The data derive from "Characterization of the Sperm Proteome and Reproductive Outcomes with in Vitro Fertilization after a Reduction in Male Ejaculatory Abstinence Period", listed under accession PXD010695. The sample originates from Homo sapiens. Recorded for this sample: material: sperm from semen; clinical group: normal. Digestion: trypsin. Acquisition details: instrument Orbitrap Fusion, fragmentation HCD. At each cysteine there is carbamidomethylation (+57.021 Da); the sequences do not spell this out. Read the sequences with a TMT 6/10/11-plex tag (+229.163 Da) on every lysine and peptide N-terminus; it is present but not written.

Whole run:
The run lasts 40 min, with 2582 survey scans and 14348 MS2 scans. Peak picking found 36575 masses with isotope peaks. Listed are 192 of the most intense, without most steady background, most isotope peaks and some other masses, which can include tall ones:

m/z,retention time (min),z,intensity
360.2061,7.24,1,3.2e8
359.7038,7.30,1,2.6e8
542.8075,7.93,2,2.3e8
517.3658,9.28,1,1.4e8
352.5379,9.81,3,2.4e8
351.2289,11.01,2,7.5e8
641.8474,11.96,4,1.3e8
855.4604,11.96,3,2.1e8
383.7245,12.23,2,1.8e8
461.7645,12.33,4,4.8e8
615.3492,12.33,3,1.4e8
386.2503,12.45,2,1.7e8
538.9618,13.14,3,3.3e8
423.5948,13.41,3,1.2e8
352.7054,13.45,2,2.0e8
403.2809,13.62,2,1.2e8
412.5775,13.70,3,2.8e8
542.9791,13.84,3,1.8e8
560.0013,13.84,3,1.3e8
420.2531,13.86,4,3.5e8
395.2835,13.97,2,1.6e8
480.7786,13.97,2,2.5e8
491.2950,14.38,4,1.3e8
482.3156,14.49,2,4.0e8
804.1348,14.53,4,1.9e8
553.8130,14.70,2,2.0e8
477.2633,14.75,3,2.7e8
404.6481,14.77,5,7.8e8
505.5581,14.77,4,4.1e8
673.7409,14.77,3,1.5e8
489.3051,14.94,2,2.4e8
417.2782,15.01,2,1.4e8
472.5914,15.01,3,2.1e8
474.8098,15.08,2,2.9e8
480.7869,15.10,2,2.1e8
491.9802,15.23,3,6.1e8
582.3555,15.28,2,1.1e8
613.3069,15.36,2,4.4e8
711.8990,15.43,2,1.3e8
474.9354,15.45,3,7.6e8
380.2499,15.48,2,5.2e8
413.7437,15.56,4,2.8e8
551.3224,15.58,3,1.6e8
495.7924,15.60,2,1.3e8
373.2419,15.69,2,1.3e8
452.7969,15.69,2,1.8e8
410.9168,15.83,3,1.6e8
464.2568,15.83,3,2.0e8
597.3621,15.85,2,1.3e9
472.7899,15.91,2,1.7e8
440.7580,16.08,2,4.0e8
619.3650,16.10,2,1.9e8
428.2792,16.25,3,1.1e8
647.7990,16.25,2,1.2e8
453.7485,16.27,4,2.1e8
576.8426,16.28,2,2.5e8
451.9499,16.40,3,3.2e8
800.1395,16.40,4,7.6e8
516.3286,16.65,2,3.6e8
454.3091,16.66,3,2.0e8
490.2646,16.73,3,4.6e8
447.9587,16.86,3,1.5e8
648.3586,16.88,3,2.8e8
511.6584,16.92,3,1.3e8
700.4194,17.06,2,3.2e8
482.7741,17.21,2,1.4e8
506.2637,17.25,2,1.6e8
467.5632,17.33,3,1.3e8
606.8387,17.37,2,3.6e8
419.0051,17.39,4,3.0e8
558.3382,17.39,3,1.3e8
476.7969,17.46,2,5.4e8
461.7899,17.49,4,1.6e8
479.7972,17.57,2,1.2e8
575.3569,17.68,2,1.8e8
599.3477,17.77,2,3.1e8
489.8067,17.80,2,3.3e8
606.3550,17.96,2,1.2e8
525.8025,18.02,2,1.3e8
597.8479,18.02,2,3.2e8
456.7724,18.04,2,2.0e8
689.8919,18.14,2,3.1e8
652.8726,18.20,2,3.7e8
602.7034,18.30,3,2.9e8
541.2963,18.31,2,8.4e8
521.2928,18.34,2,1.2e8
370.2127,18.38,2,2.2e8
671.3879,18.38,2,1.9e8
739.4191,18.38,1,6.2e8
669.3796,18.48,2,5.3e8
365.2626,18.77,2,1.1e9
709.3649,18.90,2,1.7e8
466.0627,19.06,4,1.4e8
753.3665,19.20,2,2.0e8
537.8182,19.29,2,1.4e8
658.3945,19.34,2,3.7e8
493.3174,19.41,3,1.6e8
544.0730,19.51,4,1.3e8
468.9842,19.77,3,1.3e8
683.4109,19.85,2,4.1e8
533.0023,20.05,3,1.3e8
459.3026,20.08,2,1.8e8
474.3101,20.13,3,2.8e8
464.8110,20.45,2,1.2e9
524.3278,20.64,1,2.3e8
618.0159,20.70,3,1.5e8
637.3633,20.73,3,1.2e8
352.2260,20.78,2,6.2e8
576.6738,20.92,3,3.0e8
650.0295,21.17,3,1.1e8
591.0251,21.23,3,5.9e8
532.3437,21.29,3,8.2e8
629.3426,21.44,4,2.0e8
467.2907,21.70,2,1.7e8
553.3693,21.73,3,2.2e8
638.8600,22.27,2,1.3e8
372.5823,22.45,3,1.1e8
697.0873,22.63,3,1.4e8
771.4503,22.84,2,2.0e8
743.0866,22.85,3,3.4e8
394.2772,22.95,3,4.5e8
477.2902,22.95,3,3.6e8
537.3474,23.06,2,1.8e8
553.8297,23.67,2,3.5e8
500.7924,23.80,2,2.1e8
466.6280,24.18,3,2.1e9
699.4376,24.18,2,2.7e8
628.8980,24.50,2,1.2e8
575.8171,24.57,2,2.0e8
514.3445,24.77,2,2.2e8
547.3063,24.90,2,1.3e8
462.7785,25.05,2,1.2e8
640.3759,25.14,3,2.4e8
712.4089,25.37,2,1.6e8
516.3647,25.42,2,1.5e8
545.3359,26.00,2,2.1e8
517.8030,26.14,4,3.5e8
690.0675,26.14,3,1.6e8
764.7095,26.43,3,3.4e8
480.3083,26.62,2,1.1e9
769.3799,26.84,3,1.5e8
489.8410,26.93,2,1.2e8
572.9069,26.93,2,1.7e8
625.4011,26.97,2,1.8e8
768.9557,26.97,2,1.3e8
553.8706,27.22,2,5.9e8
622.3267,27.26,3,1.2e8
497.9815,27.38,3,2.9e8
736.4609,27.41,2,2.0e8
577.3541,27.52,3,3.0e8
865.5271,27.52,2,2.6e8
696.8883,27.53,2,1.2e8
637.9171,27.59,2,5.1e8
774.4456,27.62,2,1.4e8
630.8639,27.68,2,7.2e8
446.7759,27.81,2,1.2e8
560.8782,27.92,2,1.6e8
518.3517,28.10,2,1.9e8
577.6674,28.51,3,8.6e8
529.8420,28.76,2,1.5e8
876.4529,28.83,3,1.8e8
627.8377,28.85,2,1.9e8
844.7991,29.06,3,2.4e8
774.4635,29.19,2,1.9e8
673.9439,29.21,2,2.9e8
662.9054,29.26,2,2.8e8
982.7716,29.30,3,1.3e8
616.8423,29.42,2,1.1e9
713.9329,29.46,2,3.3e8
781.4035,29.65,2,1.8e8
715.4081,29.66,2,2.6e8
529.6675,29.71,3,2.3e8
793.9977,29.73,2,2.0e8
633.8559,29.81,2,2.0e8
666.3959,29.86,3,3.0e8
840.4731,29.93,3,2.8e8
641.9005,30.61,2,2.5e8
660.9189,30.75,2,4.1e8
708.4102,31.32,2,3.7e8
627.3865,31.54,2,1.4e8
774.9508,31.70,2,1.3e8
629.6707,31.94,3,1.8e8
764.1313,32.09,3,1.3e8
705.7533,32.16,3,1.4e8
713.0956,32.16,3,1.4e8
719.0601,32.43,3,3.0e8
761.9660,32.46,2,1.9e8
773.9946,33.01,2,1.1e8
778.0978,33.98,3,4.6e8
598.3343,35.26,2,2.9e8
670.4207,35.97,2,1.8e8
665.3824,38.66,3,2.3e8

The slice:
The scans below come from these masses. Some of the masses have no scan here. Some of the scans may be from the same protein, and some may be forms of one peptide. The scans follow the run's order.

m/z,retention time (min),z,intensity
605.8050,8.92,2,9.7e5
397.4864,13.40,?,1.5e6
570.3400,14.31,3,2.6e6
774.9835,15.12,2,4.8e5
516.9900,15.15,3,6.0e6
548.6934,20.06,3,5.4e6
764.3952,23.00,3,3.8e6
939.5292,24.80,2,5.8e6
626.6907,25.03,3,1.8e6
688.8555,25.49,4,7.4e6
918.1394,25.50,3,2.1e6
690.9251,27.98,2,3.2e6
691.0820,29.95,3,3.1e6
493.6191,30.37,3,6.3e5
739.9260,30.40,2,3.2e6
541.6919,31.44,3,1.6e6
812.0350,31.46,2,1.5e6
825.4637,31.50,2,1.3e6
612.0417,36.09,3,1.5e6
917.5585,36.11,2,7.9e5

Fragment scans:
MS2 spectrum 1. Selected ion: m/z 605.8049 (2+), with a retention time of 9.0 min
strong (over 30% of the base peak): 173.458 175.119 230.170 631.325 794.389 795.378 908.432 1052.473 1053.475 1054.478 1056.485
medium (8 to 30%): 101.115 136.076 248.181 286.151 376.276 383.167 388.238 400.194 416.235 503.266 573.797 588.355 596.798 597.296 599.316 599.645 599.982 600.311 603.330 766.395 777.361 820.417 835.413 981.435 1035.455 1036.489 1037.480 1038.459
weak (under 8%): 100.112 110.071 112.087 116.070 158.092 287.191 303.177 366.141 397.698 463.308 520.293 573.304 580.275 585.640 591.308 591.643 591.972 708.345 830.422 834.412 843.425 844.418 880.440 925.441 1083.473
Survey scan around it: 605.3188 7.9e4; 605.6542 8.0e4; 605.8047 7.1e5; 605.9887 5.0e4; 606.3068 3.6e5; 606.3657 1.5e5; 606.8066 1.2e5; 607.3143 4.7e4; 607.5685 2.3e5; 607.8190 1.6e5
Matches:
* GESQYNQR (confidence 99%)
Identified fragments:
112.087 → immonium R-NH3
136.076 → immonium Y
158.092 → y1-NH3
175.119 → y1
230.170 → tag ion
286.151 → y2-NH3
287.191 → b1
303.177 → y2
388.238 → a2
400.194 → y3-NH3
416.235 → b2
503.266 → b3
596.798 → prec-H2O++
597.296 → prec-NH3++
603.330 → a4
631.325 → b4
708.345 → y5
766.395 → a5
777.361 → b5-NH3
794.389 → b5
795.378 → y6
880.440 → a6
908.432 → b6
1036.489 → b7

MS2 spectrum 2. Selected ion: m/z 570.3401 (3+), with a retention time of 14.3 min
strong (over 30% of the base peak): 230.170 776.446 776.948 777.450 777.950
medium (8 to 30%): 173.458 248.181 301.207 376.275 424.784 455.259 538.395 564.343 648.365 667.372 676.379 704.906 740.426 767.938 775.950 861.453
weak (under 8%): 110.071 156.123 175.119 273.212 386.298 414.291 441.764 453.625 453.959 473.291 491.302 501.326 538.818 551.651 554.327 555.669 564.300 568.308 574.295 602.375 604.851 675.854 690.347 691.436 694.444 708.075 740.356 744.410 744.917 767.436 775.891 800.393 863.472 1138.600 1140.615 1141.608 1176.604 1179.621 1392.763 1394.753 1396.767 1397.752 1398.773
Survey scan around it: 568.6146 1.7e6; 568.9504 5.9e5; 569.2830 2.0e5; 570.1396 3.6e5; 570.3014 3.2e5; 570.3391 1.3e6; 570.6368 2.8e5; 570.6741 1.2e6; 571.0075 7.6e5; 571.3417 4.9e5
Matches:
* AISTSGDKDK (confidence 99%)
Identified fragments:
230.170 → tag ion
273.212 → a1
301.207 → b1
376.275 → y1
386.298 → a2
414.291 → b2
424.784 → y3++
473.291 → y2-H2O
491.302 → y2
501.326 → b3
554.327 → y6++
602.375 → b4
604.851 → y7++
648.365 → y8++
667.372 → b9++
704.906 → y9++
861.453 → b7

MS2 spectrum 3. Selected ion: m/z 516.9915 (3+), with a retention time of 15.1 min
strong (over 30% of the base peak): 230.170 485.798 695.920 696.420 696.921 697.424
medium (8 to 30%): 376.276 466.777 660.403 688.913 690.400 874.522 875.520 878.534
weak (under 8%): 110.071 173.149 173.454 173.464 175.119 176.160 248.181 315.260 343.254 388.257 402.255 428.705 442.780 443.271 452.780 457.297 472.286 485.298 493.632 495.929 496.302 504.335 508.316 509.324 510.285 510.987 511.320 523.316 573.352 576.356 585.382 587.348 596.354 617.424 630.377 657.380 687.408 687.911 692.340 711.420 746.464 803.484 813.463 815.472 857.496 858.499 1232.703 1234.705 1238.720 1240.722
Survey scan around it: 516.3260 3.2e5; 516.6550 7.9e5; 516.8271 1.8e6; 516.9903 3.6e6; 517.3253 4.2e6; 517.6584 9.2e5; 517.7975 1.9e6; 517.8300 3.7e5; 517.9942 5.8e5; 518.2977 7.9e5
Matches:
* SKEELQK (confidence 90%)
Identified fragments:
230.170 → tag ion
376.276 → y1
402.255 → b3++
466.777 → b4++
504.335 → y2
510.987 → prec-H2O+++
511.320 → prec-NH3+++
523.316 → b5++
587.348 → b6++
617.424 → y3
746.464 → y4
857.496 → y5-H2O

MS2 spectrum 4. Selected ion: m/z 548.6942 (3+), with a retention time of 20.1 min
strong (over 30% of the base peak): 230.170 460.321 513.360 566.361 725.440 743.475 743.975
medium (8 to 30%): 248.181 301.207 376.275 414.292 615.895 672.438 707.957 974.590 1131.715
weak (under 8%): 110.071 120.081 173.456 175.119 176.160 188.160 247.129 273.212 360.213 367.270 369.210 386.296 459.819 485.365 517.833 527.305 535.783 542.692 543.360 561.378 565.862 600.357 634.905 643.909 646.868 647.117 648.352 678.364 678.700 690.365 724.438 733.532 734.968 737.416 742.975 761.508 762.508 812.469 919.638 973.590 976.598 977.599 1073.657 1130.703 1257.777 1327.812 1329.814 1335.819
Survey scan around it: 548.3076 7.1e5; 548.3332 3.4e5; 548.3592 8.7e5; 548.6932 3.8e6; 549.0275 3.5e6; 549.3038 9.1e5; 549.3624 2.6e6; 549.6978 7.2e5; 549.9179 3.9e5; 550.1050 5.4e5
Matches:
* ALVPDSVKK (confidence 99%)
Identified fragments:
230.170 → tag ion
273.212 → a1
301.207 → b1
367.270 → y2++
376.275 → y1
386.296 → a2
414.292 → b2
460.321 → y4++
485.365 → a3
513.360 → b3
517.833 → y5++
542.692 → prec-H2O+++
566.361 → y6++
615.895 → y7++
634.905 → b8++
672.438 → y8++
725.440 → b5
733.532 → y2
812.469 → b6
919.638 → y4
1131.715 → y6

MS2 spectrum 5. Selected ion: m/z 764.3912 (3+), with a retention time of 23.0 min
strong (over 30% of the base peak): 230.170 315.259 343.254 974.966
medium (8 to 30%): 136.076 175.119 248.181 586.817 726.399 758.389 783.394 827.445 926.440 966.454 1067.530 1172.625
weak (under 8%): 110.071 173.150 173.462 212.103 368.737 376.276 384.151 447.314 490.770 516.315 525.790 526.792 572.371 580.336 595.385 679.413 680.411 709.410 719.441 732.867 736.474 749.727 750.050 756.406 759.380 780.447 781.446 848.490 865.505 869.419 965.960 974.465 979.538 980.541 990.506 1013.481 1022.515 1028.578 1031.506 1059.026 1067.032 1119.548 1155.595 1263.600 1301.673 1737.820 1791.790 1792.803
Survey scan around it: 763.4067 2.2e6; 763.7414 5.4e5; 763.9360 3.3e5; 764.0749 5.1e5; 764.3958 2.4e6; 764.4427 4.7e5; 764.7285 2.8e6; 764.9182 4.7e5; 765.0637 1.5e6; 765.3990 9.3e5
Matches:
* LPNGDTYEGSYEFGKR (confidence 90%)
Identified fragments:
136.076 → immonium Y
175.119 → y1
212.103 → int(PN)
230.170 → tag ion
315.259 → a1
343.254 → b1
368.737 → y4++
384.151 → int(PNGD)
572.371 → y3-NH3
586.817 → y8++
719.441 → y4-NH3
726.399 → b5
732.867 → y10++
736.474 → y4
758.389 → prec-H2O+++
783.394 → y11++
827.445 → b6
848.490 → y5-NH3
865.505 → y5
869.419 → y13++
926.440 → y14++
965.960 → y15-H2O++
966.454 → y15-NH3++
974.966 → y15++
990.506 → b7
1028.578 → y6
1059.026 → b15++
1119.548 → b8
1155.595 → y8-NH3
1172.625 → y8
1263.600 → b10
1301.673 → y9
1737.820 → y13

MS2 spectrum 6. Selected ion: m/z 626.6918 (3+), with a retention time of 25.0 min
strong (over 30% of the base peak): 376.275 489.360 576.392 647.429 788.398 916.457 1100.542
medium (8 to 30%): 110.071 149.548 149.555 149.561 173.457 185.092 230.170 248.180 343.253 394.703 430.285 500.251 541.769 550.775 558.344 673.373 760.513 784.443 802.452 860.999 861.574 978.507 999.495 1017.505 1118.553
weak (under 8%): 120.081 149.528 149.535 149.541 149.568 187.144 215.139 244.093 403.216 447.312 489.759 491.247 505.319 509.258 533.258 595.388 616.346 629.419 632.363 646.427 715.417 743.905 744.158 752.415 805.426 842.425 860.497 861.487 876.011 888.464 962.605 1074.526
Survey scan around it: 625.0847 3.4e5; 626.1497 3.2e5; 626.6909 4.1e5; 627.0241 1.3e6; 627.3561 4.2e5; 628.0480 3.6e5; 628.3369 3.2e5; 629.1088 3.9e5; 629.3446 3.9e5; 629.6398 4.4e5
Matches:
* LSQDDQTTIASLK (confidence 99%)
Identified fragments:
187.144 → int(TI-CO)
215.139 → int(TI)
230.170 → tag ion
244.093 → int(QD)
343.253 → b1
376.275 → y1
430.285 → b2
489.360 → y2
558.344 → b3
576.392 → y3
629.419 → y4-H2O
647.429 → y4
673.373 → b4
760.513 → y5
788.398 → b5
888.464 → a6
916.457 → b6
962.605 → y7
999.495 → b7-H2O
1017.505 → b7
1100.542 → b8-H2O
1118.553 → b8

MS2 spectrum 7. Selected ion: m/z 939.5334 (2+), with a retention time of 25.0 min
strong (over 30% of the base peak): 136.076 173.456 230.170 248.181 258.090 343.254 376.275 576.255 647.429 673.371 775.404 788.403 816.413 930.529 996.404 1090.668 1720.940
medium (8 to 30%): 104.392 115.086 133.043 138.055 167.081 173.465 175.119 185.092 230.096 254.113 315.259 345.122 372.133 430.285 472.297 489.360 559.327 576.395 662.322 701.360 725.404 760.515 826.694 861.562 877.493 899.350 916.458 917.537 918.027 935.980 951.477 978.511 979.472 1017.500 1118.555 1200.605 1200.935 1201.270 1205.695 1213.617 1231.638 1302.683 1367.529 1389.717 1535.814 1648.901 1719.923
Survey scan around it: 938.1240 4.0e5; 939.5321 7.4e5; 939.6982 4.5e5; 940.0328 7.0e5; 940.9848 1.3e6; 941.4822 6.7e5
The same neutral mass as scan 6, at another charge and at about the same time. The peaks in common include that scan's b6, b7, b8, y1, y2, y3, y4 and y5.
Matches:
* LSQDDQTTIASLK (confidence 99%)
Identified fragments:
230.170 → tag ion
315.259 → a1
343.254 → b1
376.275 → y1
430.285 → b2
489.360 → y2
576.395 → y3
647.429 → y4
673.371 → b4
760.515 → y5
788.403 → b5
861.562 → y6
916.458 → b6
930.529 → prec-H2O++
1017.500 → b7
1090.668 → y8
1118.555 → b8
1205.695 → y9
1213.617 → b9-H2O
1231.638 → b9
1302.683 → b10
1389.717 → b11
1535.814 → y12

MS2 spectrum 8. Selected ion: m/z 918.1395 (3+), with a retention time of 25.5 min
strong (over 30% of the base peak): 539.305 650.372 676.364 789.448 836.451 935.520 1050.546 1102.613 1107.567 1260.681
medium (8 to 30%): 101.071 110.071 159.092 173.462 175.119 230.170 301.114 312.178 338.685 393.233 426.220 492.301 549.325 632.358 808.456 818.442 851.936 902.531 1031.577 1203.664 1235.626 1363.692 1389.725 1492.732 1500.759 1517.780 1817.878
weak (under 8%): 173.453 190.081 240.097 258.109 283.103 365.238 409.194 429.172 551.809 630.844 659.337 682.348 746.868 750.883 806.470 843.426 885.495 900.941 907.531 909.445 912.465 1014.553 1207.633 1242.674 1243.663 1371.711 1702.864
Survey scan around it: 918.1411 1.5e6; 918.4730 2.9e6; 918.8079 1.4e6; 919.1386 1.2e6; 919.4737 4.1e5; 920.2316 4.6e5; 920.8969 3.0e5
Matches:
* YVGTWVN(deam)GQQEGTAELIHLNHR (confidence 99%)
Identified fragments:
101.071 → immonium Q
110.071 → immonium H
159.092 → immonium W
175.119 → y1
230.170 → tag ion
240.097 → int(QE-H2O)
258.109 → int(QE)
301.114 → int(N(deam)GQ)
312.178 → y2
338.685 → y5++
365.238 → a1
393.233 → b1
409.194 → y3-NH3
426.220 → y3
429.172 → int(N(deam)GQQ)
492.301 → b2
539.305 → y4
549.325 → b3
551.809 → y9++
630.844 → y11++
632.358 → b4-H2O
650.372 → b4
659.337 → y5-NH3
676.364 → y5
750.883 → y13-NH3++
789.448 → y6
808.456 → a5
818.442 → b5-H2O
836.451 → b5
843.426 → y15-NH3++
851.936 → y15++
900.941 → y16-NH3++
902.531 → y7
907.531 → a6
909.445 → y16++
912.465 → prec-NH3+++
935.520 → b6
1014.553 → y8-NH3
1031.577 → y8
1050.546 → b7
1102.613 → y9
1107.567 → b8
1203.664 → y10
1207.633 → a9
1235.626 → b9
1242.674 → y11-H2O
1243.663 → y11-NH3
1260.681 → y11
1363.692 → b10
1371.711 → y12-H2O
1389.725 → y12
1492.732 → b11
1500.759 → y13-NH3
1517.780 → y13
1702.864 → y15
1817.878 → y16

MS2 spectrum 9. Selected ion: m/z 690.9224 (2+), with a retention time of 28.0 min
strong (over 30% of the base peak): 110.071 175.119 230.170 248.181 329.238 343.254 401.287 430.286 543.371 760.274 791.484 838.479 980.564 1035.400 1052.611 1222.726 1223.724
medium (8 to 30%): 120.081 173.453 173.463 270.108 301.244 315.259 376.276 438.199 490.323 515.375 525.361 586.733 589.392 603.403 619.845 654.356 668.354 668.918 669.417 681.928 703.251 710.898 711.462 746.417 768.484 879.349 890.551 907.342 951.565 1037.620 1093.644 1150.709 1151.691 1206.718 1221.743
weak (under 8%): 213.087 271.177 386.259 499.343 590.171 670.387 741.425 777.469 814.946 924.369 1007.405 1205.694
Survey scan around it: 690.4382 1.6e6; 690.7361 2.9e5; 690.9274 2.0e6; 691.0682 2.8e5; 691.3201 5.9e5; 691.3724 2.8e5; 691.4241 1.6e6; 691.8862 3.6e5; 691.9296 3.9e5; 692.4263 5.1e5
Matches:
* VTLPAGPDILR (confidence 99%)
Identified fragments:
175.119 → y1
213.087 → int(PD)
230.170 → tag ion
270.108 → int(GPD)
271.177 → y2-NH3
301.244 → a1
329.238 → b1
401.287 → y3
430.286 → b2
438.199 → int(PAGPD)
515.375 → a3
525.361 → b3-H2O
543.371 → b3
670.387 → y6
711.462 → b5
741.425 → y7
768.484 → b6
838.479 → y8
951.565 → y9
980.564 → b8
1052.611 → y10
1093.644 → b9

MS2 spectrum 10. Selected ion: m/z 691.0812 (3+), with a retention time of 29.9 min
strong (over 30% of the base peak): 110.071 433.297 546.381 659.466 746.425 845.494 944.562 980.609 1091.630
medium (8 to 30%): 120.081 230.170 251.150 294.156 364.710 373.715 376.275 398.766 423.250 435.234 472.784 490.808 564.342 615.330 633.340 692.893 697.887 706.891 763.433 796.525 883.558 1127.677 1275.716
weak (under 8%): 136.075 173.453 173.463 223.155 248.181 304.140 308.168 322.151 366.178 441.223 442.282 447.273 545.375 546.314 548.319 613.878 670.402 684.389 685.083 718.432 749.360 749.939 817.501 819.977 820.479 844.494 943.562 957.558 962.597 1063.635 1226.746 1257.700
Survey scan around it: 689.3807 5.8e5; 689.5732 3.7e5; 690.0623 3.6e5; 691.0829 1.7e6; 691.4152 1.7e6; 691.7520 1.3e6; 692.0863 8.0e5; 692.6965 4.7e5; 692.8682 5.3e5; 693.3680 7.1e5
Matches:
* TSQSLVVFPSHLLGK (confidence 99%)
Identified fragments:
110.071 → immonium H
120.081 → immonium F
223.155 → int(HL-CO)
230.170 → tag ion
251.150 → int(HL)
304.140 → int(PSH-H2O)
322.151 → int(PSH)
376.275 → y1
398.766 → y5++
433.297 → y2
435.234 → int(PSHL)
442.282 → y6++
490.808 → y7++
546.314 → b3
546.381 → y3
548.319 → int(PSHLL)
564.342 → y8++
613.878 → y9++
615.330 → b4-H2O
633.340 → b4
659.466 → y4
685.083 → prec-H2O+++
697.887 → b11-H2O++
706.891 → b11++
718.432 → a5
746.425 → b5
763.433 → b12++
796.525 → y5
817.501 → a6
819.977 → b13++
820.479 → b13++ iso1
845.494 → b6
883.558 → y6
944.562 → b7
962.597 → y7-H2O
980.609 → y7
1063.635 → a8
1091.630 → b8
1127.677 → y8
1226.746 → y9
1257.700 → b10-H2O
1275.716 → b10

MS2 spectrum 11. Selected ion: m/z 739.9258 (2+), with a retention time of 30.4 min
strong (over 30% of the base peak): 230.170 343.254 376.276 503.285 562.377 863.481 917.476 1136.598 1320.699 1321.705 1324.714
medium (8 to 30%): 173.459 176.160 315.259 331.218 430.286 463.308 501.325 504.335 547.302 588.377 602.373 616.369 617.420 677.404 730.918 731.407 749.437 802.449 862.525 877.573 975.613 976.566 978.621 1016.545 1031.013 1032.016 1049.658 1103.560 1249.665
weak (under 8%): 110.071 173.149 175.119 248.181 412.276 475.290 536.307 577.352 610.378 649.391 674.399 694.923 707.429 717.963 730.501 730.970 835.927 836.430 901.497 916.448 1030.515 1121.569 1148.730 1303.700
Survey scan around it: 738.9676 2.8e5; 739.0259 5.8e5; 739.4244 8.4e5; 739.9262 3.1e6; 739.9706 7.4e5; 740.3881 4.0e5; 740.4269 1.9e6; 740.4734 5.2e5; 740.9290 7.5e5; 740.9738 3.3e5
Matches:
* ICIWDVSK (confidence 99%)
Identified fragments:
230.170 → tag ion
315.259 → a1
343.254 → b1
376.276 → y1
463.308 → y2
475.290 → a2
503.285 → b2
562.377 → y3
588.377 → a3
616.369 → b3
677.404 → y4
730.918 → prec-H2O++
731.407 → prec-NH3++
802.449 → b4
863.481 → y5
917.476 → b5
976.566 → y6
1016.545 → b6
1136.598 → y7

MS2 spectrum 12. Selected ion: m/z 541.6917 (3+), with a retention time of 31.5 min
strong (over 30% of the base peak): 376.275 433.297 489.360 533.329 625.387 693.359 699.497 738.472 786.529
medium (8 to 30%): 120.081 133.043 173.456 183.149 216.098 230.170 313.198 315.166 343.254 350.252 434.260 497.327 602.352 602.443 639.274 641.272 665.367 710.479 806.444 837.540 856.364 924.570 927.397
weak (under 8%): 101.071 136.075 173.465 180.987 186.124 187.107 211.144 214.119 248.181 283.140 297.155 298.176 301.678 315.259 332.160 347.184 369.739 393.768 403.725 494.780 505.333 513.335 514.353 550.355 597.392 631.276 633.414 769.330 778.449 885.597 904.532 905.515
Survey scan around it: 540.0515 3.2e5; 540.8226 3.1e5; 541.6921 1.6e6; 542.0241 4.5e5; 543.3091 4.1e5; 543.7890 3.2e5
Matches:
* LPGQIVSPLLK (confidence 99%)
Identified fragments:
101.071 → immonium Q
183.149 → int(PL-CO)
187.107 → int(VS)
211.144 → int(PL)
230.170 → tag ion
283.140 → int(PGQ)
298.176 → int(SPL)
315.259 → a1
343.254 → b1
350.252 → y4++
376.275 → y1
393.768 → y5++
489.360 → y2
497.327 → b3
597.392 → a4
602.443 → y3
625.387 → b4
699.497 → y4
710.479 → a5
738.472 → b5
786.529 → y5
837.540 → b6
885.597 → y6
924.570 → b7

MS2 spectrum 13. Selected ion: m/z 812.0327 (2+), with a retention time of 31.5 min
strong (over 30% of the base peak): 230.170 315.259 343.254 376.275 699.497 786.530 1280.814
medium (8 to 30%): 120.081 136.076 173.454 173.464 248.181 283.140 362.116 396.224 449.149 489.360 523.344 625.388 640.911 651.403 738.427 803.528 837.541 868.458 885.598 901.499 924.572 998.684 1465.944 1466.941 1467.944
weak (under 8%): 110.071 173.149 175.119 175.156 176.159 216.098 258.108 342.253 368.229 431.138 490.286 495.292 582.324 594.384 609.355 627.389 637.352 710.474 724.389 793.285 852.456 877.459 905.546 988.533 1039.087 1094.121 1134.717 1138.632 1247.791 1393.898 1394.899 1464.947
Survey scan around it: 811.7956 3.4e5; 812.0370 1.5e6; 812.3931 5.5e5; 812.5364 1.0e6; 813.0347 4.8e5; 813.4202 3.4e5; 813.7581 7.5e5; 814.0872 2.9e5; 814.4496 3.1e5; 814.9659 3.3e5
The same neutral mass as scan 12, at another charge and at about the same time. Recurring here: scan 12's b4, b6, b7, y1, y2, y4, y5 and y6.
Matches:
* LPGQIVSPLLK (confidence 99%)
Identified fragments:
230.170 → tag ion
283.140 → int(PGQ)
315.259 → a1
343.254 → b1
376.275 → y1
396.224 → int(PGQI)
489.360 → y2
495.292 → int(PGQIV)
582.324 → int(PGQIVS)
625.388 → b4
640.911 → y10++
699.497 → y4
786.530 → y5
803.528 → prec-NH3++
837.541 → b6
885.598 → y6
924.572 → b7
998.684 → y7
1134.717 → b9
1247.791 → b10
1280.814 → y10

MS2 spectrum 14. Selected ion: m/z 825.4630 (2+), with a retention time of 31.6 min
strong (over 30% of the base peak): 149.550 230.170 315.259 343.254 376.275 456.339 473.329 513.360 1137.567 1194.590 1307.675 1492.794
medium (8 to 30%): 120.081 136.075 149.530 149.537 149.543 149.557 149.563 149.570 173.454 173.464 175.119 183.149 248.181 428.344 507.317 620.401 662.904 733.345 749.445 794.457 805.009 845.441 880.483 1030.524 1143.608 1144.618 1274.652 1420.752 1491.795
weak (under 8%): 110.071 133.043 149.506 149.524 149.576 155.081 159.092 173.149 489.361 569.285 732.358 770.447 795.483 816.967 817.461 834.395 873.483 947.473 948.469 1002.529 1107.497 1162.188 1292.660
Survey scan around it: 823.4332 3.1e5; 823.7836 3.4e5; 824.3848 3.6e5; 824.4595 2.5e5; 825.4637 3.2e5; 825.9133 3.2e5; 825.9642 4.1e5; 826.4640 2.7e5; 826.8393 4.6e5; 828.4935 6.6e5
Matches:
* LLGPCMEIMK (confidence 99%)
Identified fragments:
133.043 → immonium C(cam)
155.081 → int(GP)
230.170 → tag ion
315.259 → a1
343.254 → b1
376.275 → y1
428.344 → a2
456.339 → b2
507.317 → y2
513.360 → b3
569.285 → y7++
620.401 → y3
749.445 → y4
770.447 → b5
880.483 → y5
1002.529 → a7
1030.524 → b7
1137.567 → y7
1143.608 → b8
1144.618 → b8 iso1
1194.590 → y8
1274.652 → b9
1307.675 → y9

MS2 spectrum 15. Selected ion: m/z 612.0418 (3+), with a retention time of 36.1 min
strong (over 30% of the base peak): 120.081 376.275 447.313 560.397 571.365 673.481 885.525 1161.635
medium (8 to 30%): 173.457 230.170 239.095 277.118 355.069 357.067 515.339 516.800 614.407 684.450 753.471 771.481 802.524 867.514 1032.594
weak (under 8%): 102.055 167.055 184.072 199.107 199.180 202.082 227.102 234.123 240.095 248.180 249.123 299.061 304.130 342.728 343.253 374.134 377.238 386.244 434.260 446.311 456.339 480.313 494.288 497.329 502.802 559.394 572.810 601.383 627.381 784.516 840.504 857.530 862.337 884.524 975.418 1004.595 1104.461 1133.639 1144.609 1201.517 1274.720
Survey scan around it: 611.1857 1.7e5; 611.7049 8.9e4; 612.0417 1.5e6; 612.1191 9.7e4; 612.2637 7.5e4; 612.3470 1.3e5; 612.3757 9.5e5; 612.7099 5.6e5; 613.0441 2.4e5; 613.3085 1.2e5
Matches:
* ILDLSNFEILAK (confidence 99%)
Identified fragments:
102.055 → immonium E
120.081 → immonium F
184.072 → int(SN-H2O)
202.082 → int(SN)
230.170 → tag ion
249.123 → int(FE-CO)
277.118 → int(FE)
343.253 → b1
376.275 → y1
447.313 → y2
456.339 → b2
560.397 → y3
571.365 → b3
673.481 → y4
684.450 → b4
753.471 → b5-H2O
771.481 → b5
784.516 → y5-H2O
802.524 → y5
857.530 → a6
867.514 → b6-H2O
885.525 → b6
1004.595 → a7
1032.594 → b7
1133.639 → y8-NH3
1144.609 → b8-NH3
1161.635 → b8
1274.720 → b9

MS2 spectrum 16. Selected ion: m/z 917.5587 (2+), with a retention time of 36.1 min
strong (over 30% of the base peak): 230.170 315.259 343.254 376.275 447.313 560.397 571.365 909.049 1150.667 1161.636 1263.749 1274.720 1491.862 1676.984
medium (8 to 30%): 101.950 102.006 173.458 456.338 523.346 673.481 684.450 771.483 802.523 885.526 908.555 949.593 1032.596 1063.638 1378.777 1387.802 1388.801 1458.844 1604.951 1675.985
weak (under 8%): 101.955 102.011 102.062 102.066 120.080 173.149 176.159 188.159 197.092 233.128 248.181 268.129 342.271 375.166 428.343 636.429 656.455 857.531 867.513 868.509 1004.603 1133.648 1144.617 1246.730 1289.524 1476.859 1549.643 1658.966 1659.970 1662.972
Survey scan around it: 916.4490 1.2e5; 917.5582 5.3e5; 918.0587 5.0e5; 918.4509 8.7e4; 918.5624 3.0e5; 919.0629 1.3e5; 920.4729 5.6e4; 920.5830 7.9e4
Same neutral mass as scan 15, in a different charge state and at about the same time. Recurring here: scan 15's b7, b8, b9, y1, y2, y3, y4 and y5.
Matches:
* ILDLSNFEILAK (confidence 99%)
Identified fragments:
120.080 → immonium F
230.170 → tag ion
315.259 → a1
343.254 → b1
376.275 → y1
428.343 → a2
447.313 → y2
456.338 → b2
560.397 → y3
571.365 → b3
656.455 → y4-NH3
673.481 → y4
684.450 → b4
771.483 → b5
802.523 → y5
857.531 → a6
867.513 → b6-H2O
885.526 → b6
908.555 → prec-H2O++
909.049 → prec-NH3++
949.593 → y6
1004.603 → a7
1032.596 → b7
1063.638 → y7
1133.648 → y8-NH3
1144.617 → b8-NH3
1150.667 → y8
1161.636 → b8
1246.730 → y9-NH3
1263.749 → y9
1274.720 → b9
1378.777 → y10
1387.802 → b10
1388.801 → b10 iso1
1458.844 → b11
1491.862 → y11

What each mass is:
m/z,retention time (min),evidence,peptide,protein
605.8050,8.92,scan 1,GESQYNQR,CFAP58
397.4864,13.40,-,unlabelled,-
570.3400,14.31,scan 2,AISTSGDKDK,TEX44
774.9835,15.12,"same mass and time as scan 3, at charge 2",SKEELQK,CFAP58
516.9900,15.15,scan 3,SKEELQK,CFAP58
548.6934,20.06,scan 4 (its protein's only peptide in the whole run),ALVPDSVKK,ENY2 (rests on one peptide)
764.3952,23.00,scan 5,LPNGDTYEGSYEFGKR,RSPH1
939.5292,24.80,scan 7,LSQDDQTTIASLK,CFAP58
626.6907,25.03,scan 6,LSQDDQTTIASLK,CFAP58
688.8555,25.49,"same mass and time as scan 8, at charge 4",YVGTWVN(deam)GQQEGTAELIHLNHR,RSPH1
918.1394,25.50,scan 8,YVGTWVN(deam)GQQEGTAELIHLNHR,RSPH1
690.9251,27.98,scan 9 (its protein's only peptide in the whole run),VTLPAGPDILR,MAL2 (rests on one peptide)
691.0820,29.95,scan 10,TSQSLVVFPSHLLGK,TEX44
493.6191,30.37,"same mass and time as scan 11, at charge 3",ICIWDVSK,BIRC6
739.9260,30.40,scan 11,ICIWDVSK,BIRC6
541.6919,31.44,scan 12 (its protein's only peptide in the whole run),LPGQIVSPLLK,TTC21A (rests on one peptide)
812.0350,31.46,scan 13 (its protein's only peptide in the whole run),LPGQIVSPLLK,TTC21A (rests on one peptide)
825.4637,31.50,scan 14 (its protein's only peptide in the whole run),LLGPCMEIMK,PRKAR2B (rests on one peptide)
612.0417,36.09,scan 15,ILDLSNFEILAK,BIRC6
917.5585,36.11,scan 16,ILDLSNFEILAK,BIRC6

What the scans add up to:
- Scans 1, 3, 6 and 7: 3 peptides of Cilia- and flagella-associated protein 58 (CFAP58, Q5T655). These scans cover residues 84-96, 249-255 and 641-648 of its 872 residues.
- Scans 2 and 10: 2 peptides of Testis-expressed protein 44 (TEX44, Q53QW1). These scans cover residues 61-70 and 117-131 of its 395 residues.
- Scans 5 and 8: 2 peptides of Radial spoke head 1 homolog (RSPH1, Q8WYR4). These scans cover residues 38-53 and 137-158 of its 309 residues.
- Scans 11, 15 and 16: 2 peptides of Dual E2 ubiquitin-conjugating enzyme/E3 ubiquitin-protein ligase BIRC6 (BIRC6, Q9NR09). These scans cover residues 409-416 and 914-925 of its 4857 residues.